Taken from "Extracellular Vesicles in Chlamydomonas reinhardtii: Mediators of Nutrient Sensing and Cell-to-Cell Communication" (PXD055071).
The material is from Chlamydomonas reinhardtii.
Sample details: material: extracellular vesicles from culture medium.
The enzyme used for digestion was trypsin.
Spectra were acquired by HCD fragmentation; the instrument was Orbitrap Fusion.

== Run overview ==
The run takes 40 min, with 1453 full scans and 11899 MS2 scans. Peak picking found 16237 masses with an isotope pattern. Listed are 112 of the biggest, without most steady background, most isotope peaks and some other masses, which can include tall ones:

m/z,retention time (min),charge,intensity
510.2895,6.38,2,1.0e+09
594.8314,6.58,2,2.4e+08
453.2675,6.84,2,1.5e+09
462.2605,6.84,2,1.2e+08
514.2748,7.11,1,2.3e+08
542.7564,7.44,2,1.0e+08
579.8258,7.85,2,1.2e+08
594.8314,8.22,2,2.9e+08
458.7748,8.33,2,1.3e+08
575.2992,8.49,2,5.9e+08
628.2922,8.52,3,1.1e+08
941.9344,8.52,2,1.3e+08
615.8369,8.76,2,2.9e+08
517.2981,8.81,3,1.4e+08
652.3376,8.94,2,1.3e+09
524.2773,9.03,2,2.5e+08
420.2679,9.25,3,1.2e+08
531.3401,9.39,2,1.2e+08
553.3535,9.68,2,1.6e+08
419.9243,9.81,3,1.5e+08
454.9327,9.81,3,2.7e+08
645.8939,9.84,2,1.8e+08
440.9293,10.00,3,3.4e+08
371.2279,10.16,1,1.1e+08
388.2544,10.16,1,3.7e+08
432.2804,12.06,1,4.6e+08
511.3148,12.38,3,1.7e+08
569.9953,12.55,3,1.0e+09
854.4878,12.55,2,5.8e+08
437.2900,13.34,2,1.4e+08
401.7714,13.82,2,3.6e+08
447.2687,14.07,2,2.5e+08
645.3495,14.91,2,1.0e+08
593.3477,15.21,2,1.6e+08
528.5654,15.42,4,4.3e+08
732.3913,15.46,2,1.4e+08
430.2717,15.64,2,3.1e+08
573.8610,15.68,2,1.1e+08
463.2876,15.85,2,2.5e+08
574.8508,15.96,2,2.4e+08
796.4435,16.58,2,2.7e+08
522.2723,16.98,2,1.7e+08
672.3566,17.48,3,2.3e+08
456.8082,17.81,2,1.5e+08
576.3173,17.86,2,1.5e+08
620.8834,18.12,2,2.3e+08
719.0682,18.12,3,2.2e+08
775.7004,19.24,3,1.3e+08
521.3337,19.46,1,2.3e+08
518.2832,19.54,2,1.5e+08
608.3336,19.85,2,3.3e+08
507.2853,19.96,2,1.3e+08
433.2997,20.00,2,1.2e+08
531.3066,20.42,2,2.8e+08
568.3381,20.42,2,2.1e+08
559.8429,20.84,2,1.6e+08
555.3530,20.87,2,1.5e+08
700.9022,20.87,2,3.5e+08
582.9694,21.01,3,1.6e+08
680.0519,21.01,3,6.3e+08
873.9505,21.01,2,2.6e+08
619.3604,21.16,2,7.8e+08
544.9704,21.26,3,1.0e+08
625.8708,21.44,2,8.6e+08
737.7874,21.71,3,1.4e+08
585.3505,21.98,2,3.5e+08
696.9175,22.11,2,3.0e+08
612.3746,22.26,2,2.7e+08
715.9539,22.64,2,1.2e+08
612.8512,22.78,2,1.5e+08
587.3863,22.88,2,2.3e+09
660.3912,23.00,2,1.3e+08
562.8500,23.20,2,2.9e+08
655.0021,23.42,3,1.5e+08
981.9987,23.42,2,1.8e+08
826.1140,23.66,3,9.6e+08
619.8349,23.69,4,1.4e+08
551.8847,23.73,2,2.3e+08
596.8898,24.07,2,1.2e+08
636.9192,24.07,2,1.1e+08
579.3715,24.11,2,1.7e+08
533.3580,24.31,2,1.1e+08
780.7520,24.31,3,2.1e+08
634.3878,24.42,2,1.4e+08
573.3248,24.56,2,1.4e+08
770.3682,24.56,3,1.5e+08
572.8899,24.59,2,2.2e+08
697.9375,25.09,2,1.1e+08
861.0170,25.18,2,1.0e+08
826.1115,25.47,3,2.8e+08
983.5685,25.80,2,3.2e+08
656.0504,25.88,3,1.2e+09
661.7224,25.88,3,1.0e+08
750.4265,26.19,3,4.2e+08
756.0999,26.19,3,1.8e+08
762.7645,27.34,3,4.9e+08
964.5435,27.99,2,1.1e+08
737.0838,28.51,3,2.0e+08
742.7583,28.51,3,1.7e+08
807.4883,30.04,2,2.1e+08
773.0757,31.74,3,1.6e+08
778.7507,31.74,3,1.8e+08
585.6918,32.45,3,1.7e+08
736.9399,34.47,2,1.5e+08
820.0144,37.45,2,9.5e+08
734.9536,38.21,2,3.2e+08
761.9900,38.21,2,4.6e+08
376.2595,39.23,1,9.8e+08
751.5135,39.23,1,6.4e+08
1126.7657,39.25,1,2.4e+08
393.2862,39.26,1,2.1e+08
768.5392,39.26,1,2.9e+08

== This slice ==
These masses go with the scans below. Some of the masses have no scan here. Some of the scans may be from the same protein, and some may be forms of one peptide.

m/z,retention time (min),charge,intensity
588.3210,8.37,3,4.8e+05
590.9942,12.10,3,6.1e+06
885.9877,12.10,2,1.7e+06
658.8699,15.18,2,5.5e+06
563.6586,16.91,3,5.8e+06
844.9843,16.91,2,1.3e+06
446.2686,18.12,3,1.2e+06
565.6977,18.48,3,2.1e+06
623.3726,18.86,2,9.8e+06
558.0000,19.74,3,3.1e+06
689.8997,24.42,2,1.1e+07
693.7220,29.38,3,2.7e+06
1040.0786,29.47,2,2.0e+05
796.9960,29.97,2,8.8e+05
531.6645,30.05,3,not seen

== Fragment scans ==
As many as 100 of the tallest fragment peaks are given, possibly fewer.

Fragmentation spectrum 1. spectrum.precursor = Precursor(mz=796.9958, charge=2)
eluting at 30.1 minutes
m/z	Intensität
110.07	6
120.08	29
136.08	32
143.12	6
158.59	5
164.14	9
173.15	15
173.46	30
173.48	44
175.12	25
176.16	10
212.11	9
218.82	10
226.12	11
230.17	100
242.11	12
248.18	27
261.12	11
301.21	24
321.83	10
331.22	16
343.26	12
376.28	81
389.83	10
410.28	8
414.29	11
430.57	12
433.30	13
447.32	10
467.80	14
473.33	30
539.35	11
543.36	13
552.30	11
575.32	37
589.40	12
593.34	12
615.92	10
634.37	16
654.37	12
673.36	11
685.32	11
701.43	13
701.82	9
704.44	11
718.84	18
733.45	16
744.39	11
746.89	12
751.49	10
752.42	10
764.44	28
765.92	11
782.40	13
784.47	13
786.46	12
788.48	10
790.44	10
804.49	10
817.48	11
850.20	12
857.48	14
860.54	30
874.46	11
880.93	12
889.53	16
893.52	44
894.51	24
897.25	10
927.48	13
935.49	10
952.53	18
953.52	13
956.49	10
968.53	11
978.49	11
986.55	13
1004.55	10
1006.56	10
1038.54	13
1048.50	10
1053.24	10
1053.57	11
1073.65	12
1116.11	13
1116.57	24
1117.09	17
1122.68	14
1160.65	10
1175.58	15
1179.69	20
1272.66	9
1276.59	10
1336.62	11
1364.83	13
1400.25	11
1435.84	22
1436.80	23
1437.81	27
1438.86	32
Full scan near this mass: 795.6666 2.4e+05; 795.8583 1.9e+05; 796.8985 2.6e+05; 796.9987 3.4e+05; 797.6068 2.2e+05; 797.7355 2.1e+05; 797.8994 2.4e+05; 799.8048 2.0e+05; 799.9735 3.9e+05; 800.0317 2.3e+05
Peak annotations: whole tag at 230.17, y1 at 376.28, Y immonium at 136.08, y7 at 860.54, b1 at 301.21, y10 at 1179.69, b5 at 733.45, b7 at 889.53, b4 at 634.37, y9 at 1122.68, y2 at 433.30, b9 at 1073.65, b2 at 414.29, y5 at 704.44, p-NH3^2+ at 788.48
Sequences that fit: {"(tmt)-ALGYVGVLASGK(tmt)": "near certain, 99%"}
Source protein: Reticulon-like protein (CHLRE_06g308950v5, A0A2K3DRI8)

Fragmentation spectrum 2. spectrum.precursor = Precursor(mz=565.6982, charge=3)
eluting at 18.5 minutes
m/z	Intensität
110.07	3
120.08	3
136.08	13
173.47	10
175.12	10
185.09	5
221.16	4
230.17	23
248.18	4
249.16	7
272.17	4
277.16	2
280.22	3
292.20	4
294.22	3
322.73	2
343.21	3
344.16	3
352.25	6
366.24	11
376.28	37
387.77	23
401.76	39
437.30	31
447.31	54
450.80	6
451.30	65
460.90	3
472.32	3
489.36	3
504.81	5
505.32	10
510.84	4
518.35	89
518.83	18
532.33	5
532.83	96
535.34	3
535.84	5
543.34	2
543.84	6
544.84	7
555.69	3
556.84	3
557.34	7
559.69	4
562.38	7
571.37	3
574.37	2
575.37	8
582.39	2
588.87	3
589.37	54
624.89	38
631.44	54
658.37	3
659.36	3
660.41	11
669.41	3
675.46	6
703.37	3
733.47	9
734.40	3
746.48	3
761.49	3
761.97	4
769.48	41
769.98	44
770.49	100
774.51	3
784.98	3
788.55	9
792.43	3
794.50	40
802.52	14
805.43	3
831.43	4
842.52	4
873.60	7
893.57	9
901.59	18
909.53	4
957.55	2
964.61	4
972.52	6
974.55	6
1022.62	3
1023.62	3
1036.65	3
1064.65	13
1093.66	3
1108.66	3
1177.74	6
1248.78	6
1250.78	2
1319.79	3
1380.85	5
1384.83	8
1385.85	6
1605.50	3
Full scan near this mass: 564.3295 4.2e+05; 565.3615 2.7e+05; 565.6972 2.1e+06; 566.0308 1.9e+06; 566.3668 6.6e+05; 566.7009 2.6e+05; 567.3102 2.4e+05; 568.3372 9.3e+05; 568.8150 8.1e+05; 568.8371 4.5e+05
Peak annotations: b6^2+ at 532.83, y3 at 518.35, b5^2+ at 451.30, b7^2+ at 589.37, y2 at 447.31, y4 at 631.44, y5 at 794.50, b4^2+ at 401.76, b8^2+ at 624.89, y1 at 376.28, whole tag at 230.17, b5 at 901.59, b4 at 802.52, Y immonium at 136.08, b6 at 1064.65, b9^2+ at 660.41, b3^2+ at 366.24, y6 at 893.57, a5 at 873.60, internal-YL-CO at 249.16, b8 at 1248.78, b7 at 1177.74, p-H2O^3+ at 559.69, y7 at 964.61, b1^2+ at 294.22, y9 at 1108.66, b2^2+ at 322.73, internal-YL at 277.16
Sequences that fit: {"(tmt)-K(tmt)GSAVYLAAK(tmt)": "near certain, 99%"}
Source protein: Uncharacterized protein (CHLRE_04g215250v5, A0A2K3DTS5)

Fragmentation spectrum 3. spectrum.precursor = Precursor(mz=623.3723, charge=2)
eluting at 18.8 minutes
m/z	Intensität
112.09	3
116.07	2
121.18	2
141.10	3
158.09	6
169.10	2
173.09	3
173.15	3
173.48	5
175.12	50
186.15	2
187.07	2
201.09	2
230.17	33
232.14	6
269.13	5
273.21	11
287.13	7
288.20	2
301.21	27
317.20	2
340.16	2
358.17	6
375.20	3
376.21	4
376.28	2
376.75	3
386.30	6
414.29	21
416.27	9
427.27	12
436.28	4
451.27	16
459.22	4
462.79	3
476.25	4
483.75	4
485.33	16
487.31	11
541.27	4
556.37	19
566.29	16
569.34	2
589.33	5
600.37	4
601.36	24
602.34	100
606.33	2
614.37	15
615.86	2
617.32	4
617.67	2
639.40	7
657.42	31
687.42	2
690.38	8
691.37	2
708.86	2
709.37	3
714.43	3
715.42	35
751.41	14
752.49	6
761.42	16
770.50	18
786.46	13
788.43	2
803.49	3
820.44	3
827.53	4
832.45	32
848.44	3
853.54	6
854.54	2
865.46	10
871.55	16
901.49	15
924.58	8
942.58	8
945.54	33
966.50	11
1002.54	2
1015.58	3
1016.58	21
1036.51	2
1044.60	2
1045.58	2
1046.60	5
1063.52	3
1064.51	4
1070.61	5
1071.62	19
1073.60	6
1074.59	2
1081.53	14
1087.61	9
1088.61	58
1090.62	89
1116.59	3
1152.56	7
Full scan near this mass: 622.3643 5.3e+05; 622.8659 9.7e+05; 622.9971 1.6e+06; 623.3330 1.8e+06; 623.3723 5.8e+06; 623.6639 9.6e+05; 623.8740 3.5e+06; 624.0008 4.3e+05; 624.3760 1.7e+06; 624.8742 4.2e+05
Peak annotations: y1 at 175.12, y9 at 945.54, whole tag at 230.17, y8 at 832.45, b5 at 657.42, b1 at 301.21, b2 at 414.29, b4 at 556.37, b9 at 1071.62, b6 at 770.50, y7 at 761.42, b7 at 871.55, b3 at 485.33, p-H2O^2+ at 614.37, a1 at 273.21, y6 at 690.38, b8-H2O at 924.58, b8 at 942.58, y2-NH3 at 287.13, b5-H2O at 639.40, y1-NH3 at 158.09, y3-NH3 at 358.17, b7-H2O at 853.54, b6-H2O at 752.49, a2 at 386.30, y5 at 589.33, y4-NH3 at 459.22, y4 at 476.25, R-NH3 immonium at 112.09, y3 at 375.20
Sequences that fit: {"(tmt)-ALAATLTAER": "near certain, 99%"}
Source protein: Uncharacterized protein (CHLRE_04g215250v5, A0A2K3DTS5)

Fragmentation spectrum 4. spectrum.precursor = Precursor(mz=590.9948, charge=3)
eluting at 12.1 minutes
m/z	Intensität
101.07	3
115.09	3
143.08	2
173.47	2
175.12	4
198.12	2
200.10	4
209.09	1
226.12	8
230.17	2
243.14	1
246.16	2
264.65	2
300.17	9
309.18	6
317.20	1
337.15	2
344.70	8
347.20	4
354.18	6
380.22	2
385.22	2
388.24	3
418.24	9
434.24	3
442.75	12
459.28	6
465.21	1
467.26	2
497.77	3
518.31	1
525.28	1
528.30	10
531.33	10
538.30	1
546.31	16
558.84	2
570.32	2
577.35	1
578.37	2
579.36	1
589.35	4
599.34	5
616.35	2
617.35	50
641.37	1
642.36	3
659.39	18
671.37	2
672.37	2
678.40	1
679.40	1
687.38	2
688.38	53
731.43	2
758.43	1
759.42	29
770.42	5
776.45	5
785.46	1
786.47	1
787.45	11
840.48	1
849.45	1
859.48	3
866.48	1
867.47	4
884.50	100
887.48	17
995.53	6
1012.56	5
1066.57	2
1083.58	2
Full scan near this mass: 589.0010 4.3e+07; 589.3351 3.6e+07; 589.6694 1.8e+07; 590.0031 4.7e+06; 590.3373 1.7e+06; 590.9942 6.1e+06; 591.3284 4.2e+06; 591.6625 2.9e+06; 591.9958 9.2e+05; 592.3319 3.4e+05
Peak annotations: y8 at 884.50, b6 at 688.38, b5 at 617.35, b7 at 759.42, y6 at 659.39, b8 at 887.48, b4 at 546.31, y8^2+ at 442.75, y7 at 787.45, b4-H2O at 528.30, y5 at 531.33, y4 at 418.24, internal-QP at 226.12, y9-NH3 at 995.53, internal-QPQ at 354.18, b3 at 459.28, y9 at 1012.56, y7-NH3 at 770.42, b5-H2O at 599.34, y8-NH3 at 867.47, internal-AQ at 200.10, a5 at 589.35, y3 at 347.20, y1 at 175.12, a8 at 859.48, y8-NH3^2+ at 434.24, y6-NH3 at 642.36, Q immonium at 101.07, internal-AA-CO at 115.09, y9-H2O^2+ at 497.77, b2 at 388.24, whole tag at 230.17, y7-H2O^2+ at 385.22, internal-QP-CO at 198.12, a7 at 731.43, y10-NH3 at 1066.57, internal-PQQL at 467.26, internal-AA at 143.08, y2 at 246.16, internal-PQQLA at 538.30, y8-H2O at 866.48, b1 at 317.20, y6-H2O at 641.37, a4 at 518.31
Sequences that fit: {"(tmt)-SAASAAAQPQQLATAR": "near certain, 99%"}
Source protein: Uncharacterized protein (CHLRE_04g215250v5, A0A2K3DTS5)

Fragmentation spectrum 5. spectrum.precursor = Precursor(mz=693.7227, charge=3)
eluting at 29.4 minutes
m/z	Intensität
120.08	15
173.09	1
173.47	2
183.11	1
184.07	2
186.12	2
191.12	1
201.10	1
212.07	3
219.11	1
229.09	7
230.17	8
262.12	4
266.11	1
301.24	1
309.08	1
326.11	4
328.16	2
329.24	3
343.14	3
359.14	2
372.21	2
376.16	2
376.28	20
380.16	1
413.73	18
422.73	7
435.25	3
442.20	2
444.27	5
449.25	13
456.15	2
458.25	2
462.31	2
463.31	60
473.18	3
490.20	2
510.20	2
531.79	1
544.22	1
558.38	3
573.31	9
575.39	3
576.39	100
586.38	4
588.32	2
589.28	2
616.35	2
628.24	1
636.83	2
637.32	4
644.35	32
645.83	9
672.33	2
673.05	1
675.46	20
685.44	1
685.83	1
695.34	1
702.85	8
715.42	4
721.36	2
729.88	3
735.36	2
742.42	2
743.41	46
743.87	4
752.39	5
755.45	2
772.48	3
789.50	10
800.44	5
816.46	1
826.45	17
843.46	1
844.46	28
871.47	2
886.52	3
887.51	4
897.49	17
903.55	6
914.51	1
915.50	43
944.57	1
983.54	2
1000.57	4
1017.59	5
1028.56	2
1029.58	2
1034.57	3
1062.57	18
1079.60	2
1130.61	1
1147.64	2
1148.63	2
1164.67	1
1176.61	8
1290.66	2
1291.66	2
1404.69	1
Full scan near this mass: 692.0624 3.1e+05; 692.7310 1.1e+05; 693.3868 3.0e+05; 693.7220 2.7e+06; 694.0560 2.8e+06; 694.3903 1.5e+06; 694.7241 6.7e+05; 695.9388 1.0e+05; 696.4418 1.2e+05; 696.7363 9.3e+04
Peak annotations: y3 at 576.39, y2 at 463.31, b5 at 743.41, b7 at 915.50, b4 at 644.35, b6 at 844.46, y4 at 675.46, y1 at 376.28, b8 at 1062.57, b7-H2O at 897.49, b6-H2O at 826.45, F immonium at 120.08, y5 at 789.50, b3 at 573.31, b9 at 1176.61, whole tag at 230.17, internal-NN at 229.09, y6 at 903.55, b2 at 444.27, y7 at 1017.59, y7-NH3 at 1000.57, a5 at 715.42, internal-FN at 262.12, a7 at 887.51, y3-H2O at 558.38, internal-NNN at 343.14, y6-NH3 at 886.52, b1 at 329.24, a8 at 1034.57, y5-NH3 at 772.48, internal-FNNN at 490.20, internal-NNNV at 442.20, internal-FNN at 376.16, a4 at 616.35, y8-NH3 at 1147.64, b10 iso1 at 1291.66, internal-NNV at 328.16, b10 at 1290.66, internal-NN-CO at 201.10, internal-AF at 219.11, y8 at 1164.67, internal-AF-CO at 191.12, internal-TA at 173.09, b11 at 1404.69, a1 at 301.24
Sequences that fit: {"(tmt)-VDEAVTAFNNNVLSK(tmt)": "near certain, 99%"}
Source protein: Reticulon-like protein (CHLRE_06g308950v5, A0A2K3DRI8)

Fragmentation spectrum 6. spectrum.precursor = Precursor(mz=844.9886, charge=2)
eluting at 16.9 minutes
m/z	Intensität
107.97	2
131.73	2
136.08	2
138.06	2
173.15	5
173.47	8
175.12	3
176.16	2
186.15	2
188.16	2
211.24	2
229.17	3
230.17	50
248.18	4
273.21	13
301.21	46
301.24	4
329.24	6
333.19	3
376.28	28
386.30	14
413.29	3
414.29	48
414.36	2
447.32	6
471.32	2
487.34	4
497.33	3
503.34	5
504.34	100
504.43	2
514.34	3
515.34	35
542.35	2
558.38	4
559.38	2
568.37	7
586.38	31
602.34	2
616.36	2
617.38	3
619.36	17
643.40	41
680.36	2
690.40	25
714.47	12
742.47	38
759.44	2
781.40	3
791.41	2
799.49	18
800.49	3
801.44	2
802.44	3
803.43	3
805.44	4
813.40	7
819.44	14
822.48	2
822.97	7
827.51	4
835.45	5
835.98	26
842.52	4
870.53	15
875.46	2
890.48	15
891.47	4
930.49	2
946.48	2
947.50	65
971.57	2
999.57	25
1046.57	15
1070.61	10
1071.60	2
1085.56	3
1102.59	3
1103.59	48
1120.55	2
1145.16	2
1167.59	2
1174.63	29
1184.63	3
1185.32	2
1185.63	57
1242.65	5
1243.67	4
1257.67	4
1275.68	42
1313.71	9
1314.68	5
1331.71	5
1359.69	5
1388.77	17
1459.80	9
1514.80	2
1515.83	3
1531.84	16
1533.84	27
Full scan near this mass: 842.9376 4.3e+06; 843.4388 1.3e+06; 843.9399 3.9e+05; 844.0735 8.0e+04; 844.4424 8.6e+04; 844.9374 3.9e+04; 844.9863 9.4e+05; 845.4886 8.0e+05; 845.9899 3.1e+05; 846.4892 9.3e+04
Peak annotations: y3 at 504.34, y8 at 947.50, b11 at 1185.63, whole tag at 230.17, y10 at 1103.59, b2 at 414.29, b1 at 301.21, y12 at 1275.68, b5 at 643.40, b6 at 742.47, b3 at 515.34, b4 at 586.38, y11 at 1174.63, y1 at 376.28, p-H2O^2+ at 835.98, y5 at 690.40, b9 at 999.57, b7 at 799.49, y13 at 1388.77, y4 at 619.36, b8 at 870.53, y9 at 1046.57, y7 at 890.48, y6 at 819.44, a2 at 386.30, a1 at 273.21, a6 at 714.47, b10 at 1070.61, b4-H2O at 568.37, y2 at 447.32, b12 at 1242.65, a3 at 487.34, y12-H2O at 1257.67, a4 at 558.38, b3-H2O at 497.33, y4-NH3 at 602.34, y6-H2O at 801.44, a9 at 971.57
Sequences that fit: {"(tmt)-AITAGVGAEADGAK(tmt)": "very likely, 90%"}
Source protein: Uncharacterized protein (CHLRE_04g215250v5, A0A2K3DTS5)

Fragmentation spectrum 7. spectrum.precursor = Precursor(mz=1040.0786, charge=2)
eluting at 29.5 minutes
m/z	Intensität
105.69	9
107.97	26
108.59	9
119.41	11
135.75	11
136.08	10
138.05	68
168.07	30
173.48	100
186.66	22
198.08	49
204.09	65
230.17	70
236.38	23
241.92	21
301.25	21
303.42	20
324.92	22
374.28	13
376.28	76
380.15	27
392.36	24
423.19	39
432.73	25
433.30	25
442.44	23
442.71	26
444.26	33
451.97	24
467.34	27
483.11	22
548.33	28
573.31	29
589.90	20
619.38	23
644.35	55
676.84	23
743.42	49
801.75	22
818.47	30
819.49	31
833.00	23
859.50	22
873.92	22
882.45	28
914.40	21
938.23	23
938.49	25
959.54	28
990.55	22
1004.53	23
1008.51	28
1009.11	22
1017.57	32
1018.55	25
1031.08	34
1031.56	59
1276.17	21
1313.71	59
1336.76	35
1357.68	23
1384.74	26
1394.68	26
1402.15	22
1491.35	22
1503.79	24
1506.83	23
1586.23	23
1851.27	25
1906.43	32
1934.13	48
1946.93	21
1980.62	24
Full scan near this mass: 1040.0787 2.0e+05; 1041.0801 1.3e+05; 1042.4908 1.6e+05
The same neutral mass as scan 5, at another charge and at about the same time. The peaks in common include scan 5's b2, b3, b4, b5, y1 and y7.
Peak annotations: y1 at 376.28, whole tag at 230.17, p-NH3^2+ at 1031.56, b4 at 644.35, b5 at 743.42, y10 at 1336.76, p-H2O^2+ at 1031.08, b2 at 444.26, y7 at 1017.57, b3 at 573.31, b12 at 1503.79, y12 at 1506.83, a1 at 301.25
Sequences that fit: {"(tmt)-VDEAVTAFNNNVLSK(tmt)": "near certain, 98%"}
Source protein: Reticulon-like protein (CHLRE_06g308950v5, A0A2K3DRI8)

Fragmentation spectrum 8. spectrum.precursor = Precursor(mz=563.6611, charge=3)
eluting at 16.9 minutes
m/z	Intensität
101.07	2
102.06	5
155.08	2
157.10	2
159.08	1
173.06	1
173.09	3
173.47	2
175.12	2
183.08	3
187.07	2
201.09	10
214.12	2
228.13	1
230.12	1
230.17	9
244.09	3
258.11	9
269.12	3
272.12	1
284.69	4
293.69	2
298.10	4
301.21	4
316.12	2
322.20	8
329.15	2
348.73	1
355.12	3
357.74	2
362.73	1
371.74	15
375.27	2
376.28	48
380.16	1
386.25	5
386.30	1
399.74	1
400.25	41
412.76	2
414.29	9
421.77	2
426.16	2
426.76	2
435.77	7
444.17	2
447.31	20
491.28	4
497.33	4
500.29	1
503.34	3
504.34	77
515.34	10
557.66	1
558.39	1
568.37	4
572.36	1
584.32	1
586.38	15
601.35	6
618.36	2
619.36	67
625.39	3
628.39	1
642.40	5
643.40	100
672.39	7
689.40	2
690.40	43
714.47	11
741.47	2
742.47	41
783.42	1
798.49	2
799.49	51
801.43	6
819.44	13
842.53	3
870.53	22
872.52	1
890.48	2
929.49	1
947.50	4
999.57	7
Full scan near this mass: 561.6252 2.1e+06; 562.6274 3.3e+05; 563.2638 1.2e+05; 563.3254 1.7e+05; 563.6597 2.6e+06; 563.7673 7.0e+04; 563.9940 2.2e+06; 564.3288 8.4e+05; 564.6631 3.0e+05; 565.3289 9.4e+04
The same neutral mass as scan 6, in a different charge state and at about the same time. Shared peaks include scan 6's y1, y2, y3, y4, y5, y6, y7 and y8.
Peak annotations: b5 at 643.40, y3 at 504.34, y4 at 619.36, b7 at 799.49, y1 at 376.28, y5 at 690.40, b6 at 742.47, b8 at 870.53, y2 at 447.31, b4 at 586.38, y6 at 819.44, a6 at 714.47, b3 at 515.34, internal-AE at 201.09, internal-GAE at 258.11, whole tag at 230.17, b2 at 414.29, b9 at 999.57, y5-H2O at 672.39, y6-H2O at 801.43, y4-H2O at 601.35, E immonium at 102.06, b3-H2O at 497.33, internal-EAD-H2O at 298.10, y8 at 947.50, b1 at 301.21, b4-H2O at 568.37, internal-TA at 173.09, b5-H2O at 625.39, internal-AE-H2O at 183.08, internal-ADG at 244.09, a8 at 842.53, internal-AD at 187.07, internal-TA-H2O at 155.08, internal-GV at 157.10, y7 at 890.48, internal-GVG at 214.12, internal-EAD at 316.12, internal-GAEA at 329.15, internal-DG at 173.06, y8-H2O at 929.49, internal-AEA at 272.12, a2 at 386.30, internal-AD-CO at 159.08, p-H2O^3+ at 557.66, internal-TAG at 230.12, internal-AGV at 228.13
Sequences that fit: {"(tmt)-AITAGVGAEADGAK(tmt)": "near certain, 99%"}
Source protein: Uncharacterized protein (CHLRE_04g215250v5, A0A2K3DTS5)

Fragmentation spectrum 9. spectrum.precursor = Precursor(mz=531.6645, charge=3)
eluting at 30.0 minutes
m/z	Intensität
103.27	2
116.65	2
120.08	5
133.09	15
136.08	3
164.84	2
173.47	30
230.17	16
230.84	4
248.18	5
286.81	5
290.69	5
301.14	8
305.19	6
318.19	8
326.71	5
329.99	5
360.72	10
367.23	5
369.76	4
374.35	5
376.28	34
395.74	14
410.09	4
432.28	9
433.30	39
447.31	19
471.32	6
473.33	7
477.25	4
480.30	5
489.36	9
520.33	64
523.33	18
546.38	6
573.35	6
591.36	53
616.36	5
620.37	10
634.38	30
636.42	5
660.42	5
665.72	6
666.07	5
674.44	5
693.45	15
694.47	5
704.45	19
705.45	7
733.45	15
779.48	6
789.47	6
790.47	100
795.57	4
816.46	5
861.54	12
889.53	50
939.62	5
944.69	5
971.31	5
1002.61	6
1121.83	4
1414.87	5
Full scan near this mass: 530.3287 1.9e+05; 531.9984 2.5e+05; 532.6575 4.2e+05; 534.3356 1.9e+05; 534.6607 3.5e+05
The same neutral mass as scan 1, in a different charge state and at about the same time. The peaks in common include scan 1's b4, b5, b7, y1, y2 and y5.
Peak annotations: b6 at 790.47, y3 at 520.33, y4 at 591.36, b7 at 889.53, y2 at 433.30, y1 at 376.28, b4 at 634.38, y5 at 704.45, whole tag at 230.17, b5 at 733.45, a7 at 861.54, a5 at 705.45, b3 at 471.32, y4-H2O at 573.35, b8 at 1002.61, b4-H2O at 616.36, y8^2+ at 480.30, Y immonium at 136.08
Sequences that fit: {"(tmt)-ALGYVGVLASGK(tmt)": "near certain, 99%"}
Source protein: Reticulon-like protein (CHLRE_06g308950v5, A0A2K3DRI8)

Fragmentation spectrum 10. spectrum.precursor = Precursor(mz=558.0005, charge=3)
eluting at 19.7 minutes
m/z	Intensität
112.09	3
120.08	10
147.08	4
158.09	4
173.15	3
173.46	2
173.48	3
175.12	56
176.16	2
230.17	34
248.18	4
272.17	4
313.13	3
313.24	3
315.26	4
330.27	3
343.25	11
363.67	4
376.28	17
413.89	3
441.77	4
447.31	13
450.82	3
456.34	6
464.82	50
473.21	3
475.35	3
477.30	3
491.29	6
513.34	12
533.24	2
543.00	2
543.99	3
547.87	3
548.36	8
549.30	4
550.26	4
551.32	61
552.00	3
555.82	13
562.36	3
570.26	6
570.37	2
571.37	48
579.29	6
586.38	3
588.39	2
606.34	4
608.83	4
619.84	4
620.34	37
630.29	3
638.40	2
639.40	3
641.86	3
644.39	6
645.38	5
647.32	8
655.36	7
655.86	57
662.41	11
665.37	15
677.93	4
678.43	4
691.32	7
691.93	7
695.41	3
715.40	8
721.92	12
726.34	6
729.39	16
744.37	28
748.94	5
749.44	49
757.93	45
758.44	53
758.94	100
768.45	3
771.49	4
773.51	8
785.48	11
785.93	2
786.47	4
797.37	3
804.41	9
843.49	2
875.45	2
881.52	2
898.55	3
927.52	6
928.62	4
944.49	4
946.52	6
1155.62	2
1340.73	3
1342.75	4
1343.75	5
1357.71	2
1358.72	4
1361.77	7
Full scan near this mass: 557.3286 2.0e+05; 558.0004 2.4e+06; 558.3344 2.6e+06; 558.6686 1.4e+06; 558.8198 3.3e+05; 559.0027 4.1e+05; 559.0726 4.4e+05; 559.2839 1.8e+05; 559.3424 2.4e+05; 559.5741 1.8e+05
Peak annotations: y7^2+ at 551.32, y1 at 175.12, b4^2+ at 464.82, b9^2+ at 749.44, b3 at 571.37, whole tag at 230.17, y6 at 744.37, y9^2+ at 665.37, b5^2+ at 513.34, b1 at 343.25, y5 at 647.32, b8^2+ at 691.93, b2 at 456.34, internal-PPPYD at 570.26, y8^2+ at 608.83, b4 at 928.62, y1-NH3 at 158.09, a1 at 315.26, y4 at 550.26, internal-PPYD at 473.21, R-NH3 immonium at 112.09, y5-NH3 at 630.29, p-H2O^3+ at 552.00, y4-NH3 at 533.24
Sequences that fit: {"(tmt)-LLDK(tmt)PPPYDR": "near certain, 99%"}
Source protein: Uncharacterized protein (CHLRE_04g215250v5, A0A2K3DTS5)

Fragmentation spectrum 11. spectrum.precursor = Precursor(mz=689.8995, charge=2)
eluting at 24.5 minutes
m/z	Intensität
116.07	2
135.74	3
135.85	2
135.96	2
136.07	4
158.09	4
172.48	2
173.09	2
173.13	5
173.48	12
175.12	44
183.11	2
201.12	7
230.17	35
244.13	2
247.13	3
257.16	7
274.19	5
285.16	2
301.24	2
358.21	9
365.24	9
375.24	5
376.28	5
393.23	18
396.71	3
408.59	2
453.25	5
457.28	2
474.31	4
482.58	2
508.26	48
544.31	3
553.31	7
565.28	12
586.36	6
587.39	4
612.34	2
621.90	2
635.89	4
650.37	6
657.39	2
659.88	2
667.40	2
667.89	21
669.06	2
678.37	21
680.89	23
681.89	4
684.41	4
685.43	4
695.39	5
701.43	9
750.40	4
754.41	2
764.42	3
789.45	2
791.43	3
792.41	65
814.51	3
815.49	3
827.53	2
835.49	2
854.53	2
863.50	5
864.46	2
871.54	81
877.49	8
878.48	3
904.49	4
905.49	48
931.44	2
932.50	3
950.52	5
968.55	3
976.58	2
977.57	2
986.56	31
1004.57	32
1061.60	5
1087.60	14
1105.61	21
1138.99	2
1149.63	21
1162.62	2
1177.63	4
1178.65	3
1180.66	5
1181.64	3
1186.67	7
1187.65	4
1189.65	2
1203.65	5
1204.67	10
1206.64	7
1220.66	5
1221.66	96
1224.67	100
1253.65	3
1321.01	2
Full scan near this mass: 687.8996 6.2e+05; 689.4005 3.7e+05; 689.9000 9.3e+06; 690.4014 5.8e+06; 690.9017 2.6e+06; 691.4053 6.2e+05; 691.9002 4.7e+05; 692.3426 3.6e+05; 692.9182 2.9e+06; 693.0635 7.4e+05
Peak annotations: y8 at 871.54, b5 at 792.41, b6 at 905.49, b2 at 508.26, y1 at 175.12, whole tag at 230.17, b7 at 1004.57, y9 at 986.56, p-H2O^2+ at 680.89, b4 at 678.37, b8 at 1105.61, b1 at 393.23, b8-H2O at 1087.60, b3 at 565.28, b9 at 1204.67, y6 at 701.43, a1 at 365.24, y3-NH3 at 358.21, y2-NH3 at 257.16, internal-VT at 201.12, b9-H2O at 1186.67, a4 at 650.37, y2 at 274.19, internal-VT-CO at 173.13, y3 at 375.24, y4 at 474.31, y6-NH3 at 684.41, y1-NH3 at 158.09, b9-NH3 at 1187.65, y5 at 587.39, y7 at 814.51, y9-H2O at 968.55, a5 at 764.42, internal-GIN at 285.16, internal-VT-H2O at 183.11
Sequences that fit: {"(tmt)-YDGINLVTVR": "near certain, 99%"}
Source protein: Isopropylmalate dehydrogenase-like domain-containing protein (CHLRE_02g143250v5, A0A2K3E3Z0)

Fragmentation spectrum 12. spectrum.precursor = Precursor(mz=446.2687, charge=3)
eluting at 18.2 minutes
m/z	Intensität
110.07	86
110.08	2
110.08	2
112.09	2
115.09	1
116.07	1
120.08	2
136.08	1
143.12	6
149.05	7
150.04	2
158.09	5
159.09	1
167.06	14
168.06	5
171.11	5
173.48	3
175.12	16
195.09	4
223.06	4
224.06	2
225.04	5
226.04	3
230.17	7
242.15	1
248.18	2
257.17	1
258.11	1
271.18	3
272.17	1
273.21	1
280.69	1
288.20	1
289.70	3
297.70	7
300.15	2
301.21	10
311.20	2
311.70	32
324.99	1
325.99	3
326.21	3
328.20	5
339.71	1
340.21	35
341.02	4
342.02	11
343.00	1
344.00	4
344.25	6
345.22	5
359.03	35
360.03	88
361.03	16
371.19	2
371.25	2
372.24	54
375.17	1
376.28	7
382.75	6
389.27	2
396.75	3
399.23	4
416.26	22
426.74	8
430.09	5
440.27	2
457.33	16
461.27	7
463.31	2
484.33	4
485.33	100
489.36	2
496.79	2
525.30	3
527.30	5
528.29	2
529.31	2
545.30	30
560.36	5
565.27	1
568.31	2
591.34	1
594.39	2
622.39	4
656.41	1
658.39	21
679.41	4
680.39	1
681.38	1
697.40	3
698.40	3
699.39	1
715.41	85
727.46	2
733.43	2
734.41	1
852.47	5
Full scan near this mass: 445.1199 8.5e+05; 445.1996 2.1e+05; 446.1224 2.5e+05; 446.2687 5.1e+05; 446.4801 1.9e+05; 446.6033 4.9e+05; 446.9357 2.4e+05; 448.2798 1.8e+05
Peak annotations: b3 at 485.33, H immonium at 110.07, y7 at 715.41, b2 at 372.24, b5^2+ at 340.21, b4^2+ at 311.70, y5 at 545.30, y4 at 416.26, y6 at 658.39, a3 at 457.33, y1 at 175.12, b1 at 301.21, y8^2+ at 426.74, whole tag at 230.17, b7^2+ at 461.27, internal-GL-CO at 143.12, a2 at 344.25, y1-NH3 at 158.09, y8 at 852.47, y3 at 345.22, y3-NH3 at 328.20, y5-H2O at 527.30, internal-GL at 171.11, internal-HG at 195.09, y4-NH3 at 399.23, b5 at 679.41, b4 at 622.39, y2-NH3 at 271.18, b6^2+ at 396.75, b9^2+ at 525.30, y7-H2O at 697.40, b8^2+ at 496.79, p-H2O^3+ at 440.27, R-NH3 immonium at 112.09, internal-GLE at 300.15, internal-GLEA at 371.19, a1 at 273.21, internal-EAG at 258.11, y2 at 288.20, internal-AGL at 242.15
Sequences that fit: {"(tmt)-AALHGLEAGLR": "near certain, 99%"}
Source protein: Uncharacterized protein (CHLRE_04g215250v5, A0A2K3DTS5)

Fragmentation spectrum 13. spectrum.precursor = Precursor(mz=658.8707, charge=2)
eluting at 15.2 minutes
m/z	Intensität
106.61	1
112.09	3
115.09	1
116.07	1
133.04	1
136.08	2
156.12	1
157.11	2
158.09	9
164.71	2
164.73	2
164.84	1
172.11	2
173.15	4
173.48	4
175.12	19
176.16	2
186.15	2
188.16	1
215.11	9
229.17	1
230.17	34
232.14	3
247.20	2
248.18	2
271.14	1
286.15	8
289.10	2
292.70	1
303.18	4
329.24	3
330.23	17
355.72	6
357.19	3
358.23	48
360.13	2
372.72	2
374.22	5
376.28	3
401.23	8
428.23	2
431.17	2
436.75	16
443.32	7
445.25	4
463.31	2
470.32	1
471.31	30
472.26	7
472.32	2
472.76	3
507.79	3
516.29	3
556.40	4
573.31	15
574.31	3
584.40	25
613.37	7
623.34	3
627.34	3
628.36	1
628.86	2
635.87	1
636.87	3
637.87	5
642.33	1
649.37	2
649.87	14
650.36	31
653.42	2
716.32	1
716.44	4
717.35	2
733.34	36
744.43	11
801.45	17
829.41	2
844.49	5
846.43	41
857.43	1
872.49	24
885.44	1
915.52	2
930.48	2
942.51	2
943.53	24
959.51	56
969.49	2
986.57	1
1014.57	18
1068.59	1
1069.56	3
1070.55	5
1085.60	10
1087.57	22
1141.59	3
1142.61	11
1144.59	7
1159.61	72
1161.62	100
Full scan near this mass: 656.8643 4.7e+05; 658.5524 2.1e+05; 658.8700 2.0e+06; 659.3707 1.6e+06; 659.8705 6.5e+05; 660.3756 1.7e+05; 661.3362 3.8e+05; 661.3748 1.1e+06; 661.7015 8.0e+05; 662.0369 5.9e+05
Peak annotations: y10 at 959.51, b1 at 358.23, y9 at 846.43, y8 at 733.34, whole tag at 230.17, p-NH3^2+ at 650.36, b2 at 471.31, b3 at 584.40, b6 at 872.49, b7 at 943.53, y1 at 175.12, b8 at 1014.57, b5 at 801.45, a1 at 330.23, y7 at 573.31, p-H2O^2+ at 649.87, b4 at 744.43, b9 at 1085.60, y2-NH3 at 215.11, y1-NH3 at 158.09, y3-NH3 at 286.15, a2 at 443.32, a6 at 844.49, y4 at 374.22, y5 at 445.25, a4 at 716.44, y3 at 303.18, a3 at 556.40, y4-NH3 at 357.19, y2 at 232.14, R-NH3 immonium at 112.09, y6 at 516.29, y5-NH3 at 428.23, y1-H2O at 157.11, internal-C(cam)GAA at 360.13, internal-C(cam)GA at 289.10, y9-NH3 at 829.41, y8-NH3 at 716.32, C(cam) immonium at 133.04, internal-GAAA at 271.14, a8 at 986.57
Sequences that fit: {"(tmt)-QLLC(cam)GAAAAGR": "near certain, 99%"}
Source protein: Uncharacterized protein (CHLRE_04g215250v5, A0A2K3DTS5)

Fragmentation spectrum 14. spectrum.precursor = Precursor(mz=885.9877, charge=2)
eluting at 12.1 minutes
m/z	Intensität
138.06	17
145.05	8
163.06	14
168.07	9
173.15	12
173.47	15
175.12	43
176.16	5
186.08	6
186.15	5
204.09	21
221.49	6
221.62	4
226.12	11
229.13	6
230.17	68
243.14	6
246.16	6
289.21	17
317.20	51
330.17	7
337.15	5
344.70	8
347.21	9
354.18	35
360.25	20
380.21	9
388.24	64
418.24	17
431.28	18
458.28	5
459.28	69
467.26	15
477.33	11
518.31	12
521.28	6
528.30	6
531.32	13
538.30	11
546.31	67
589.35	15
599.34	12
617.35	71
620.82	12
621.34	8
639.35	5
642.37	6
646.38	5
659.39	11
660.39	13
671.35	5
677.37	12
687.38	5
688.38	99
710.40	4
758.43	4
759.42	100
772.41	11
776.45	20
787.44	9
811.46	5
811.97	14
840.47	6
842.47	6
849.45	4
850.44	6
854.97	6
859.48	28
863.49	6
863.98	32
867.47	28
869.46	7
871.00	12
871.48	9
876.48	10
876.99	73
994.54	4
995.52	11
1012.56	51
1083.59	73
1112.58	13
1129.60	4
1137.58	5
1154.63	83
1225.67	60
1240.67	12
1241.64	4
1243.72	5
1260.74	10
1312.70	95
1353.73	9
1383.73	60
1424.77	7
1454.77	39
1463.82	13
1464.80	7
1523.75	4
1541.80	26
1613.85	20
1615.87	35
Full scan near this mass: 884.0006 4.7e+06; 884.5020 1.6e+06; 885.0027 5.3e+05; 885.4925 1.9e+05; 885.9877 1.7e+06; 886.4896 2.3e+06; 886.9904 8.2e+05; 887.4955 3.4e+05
The same neutral mass as scan 4, at another charge and at about the same time. Shared peaks include scan 4's y1, y2, y3, y4, y5, y6, y7 and y9.
Peak annotations: b7 at 759.42, b6 at 688.38, y13 at 1312.70, y11 at 1154.63, y10 at 1083.59, p-H2O^2+ at 876.99, b5 at 617.35, b3 at 459.28, whole tag at 230.17, b4 at 546.31, b2 at 388.24, y12 at 1225.67, y14 at 1383.73, b1 at 317.20, y9 at 1012.56, y1 at 175.12, y15 at 1454.77, internal-QPQ at 354.18, y8-NH3 at 867.47, a2 at 360.25, a3 at 431.28, y4 at 418.24, a1 at 289.21, a5 at 589.35, internal-PQQL at 467.26, b10 at 1112.58, y5 at 531.32, a6 at 660.39, b5-H2O at 599.34, a4 at 518.31, y6 at 659.39, internal-QP at 226.12, internal-PQQLA at 538.30, y9-NH3 at 995.52, y7 at 787.44, b12 at 1353.73, y3 at 347.21, b13 at 1424.77, y3-NH3 at 330.17, b8-H2O at 869.46, b4-H2O at 528.30, y2-NH3 at 229.13, y2 at 246.16, internal-PQQLAT at 639.35, y9-H2O at 994.54
Sequences that fit: {"(tmt)-SAASAAAQPQQLATAR": "near certain, 99%"}
Source protein: Uncharacterized protein (CHLRE_04g215250v5, A0A2K3DTS5)

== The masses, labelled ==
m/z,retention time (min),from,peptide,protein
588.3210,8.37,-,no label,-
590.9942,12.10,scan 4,(tmt)-SAASAAAQPQQLATAR,Uncharacterized protein (A0A2K3DTS5)
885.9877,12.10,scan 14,(tmt)-SAASAAAQPQQLATAR,Uncharacterized protein (A0A2K3DTS5)
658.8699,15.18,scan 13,(tmt)-QLLC(cam)GAAAAGR,Uncharacterized protein (A0A2K3DTS5)
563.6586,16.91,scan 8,(tmt)-AITAGVGAEADGAK(tmt),Uncharacterized protein (A0A2K3DTS5)
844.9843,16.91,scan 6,(tmt)-AITAGVGAEADGAK(tmt),Uncharacterized protein (A0A2K3DTS5)
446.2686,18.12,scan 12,(tmt)-AALHGLEAGLR,Uncharacterized protein (A0A2K3DTS5)
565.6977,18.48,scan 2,(tmt)-K(tmt)GSAVYLAAK(tmt),Uncharacterized protein (A0A2K3DTS5)
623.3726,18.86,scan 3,(tmt)-ALAATLTAER,Uncharacterized protein (A0A2K3DTS5)
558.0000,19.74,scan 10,(tmt)-LLDK(tmt)PPPYDR,Uncharacterized protein (A0A2K3DTS5)
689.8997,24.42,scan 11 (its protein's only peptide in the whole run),(tmt)-YDGINLVTVR,Isopropylmalate dehydrogenase-like domain-containing protein (A0A2K3E3Z0) (rests on one peptide)
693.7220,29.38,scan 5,(tmt)-VDEAVTAFNNNVLSK(tmt),Reticulon-like protein (A0A2K3DRI8)
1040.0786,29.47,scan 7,(tmt)-VDEAVTAFNNNVLSK(tmt),Reticulon-like protein (A0A2K3DRI8)
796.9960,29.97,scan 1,(tmt)-ALGYVGVLASGK(tmt),Reticulon-like protein (A0A2K3DRI8)
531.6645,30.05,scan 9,(tmt)-ALGYVGVLASGK(tmt),Reticulon-like protein (A0A2K3DRI8)

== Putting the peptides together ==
- Scans 1, 5, 7 and 9: 2 peptides of Reticulon-like protein (CHLRE_06g308950v5, A0A2K3DRI8). These scans cover residues 111-122 and 182-196 of its 209 residues.
- Scans 2, 3, 4, 6, 8, 10, 12, 13 and 14: 7 peptides of Uncharacterized protein (CHLRE_04g215250v5, A0A2K3DTS5). These scans cover residues 144-159, 724-737, 1000-1010, 1017-1026, 1113-1122, 1830-1839 and 1988-1998 of its 2462 residues.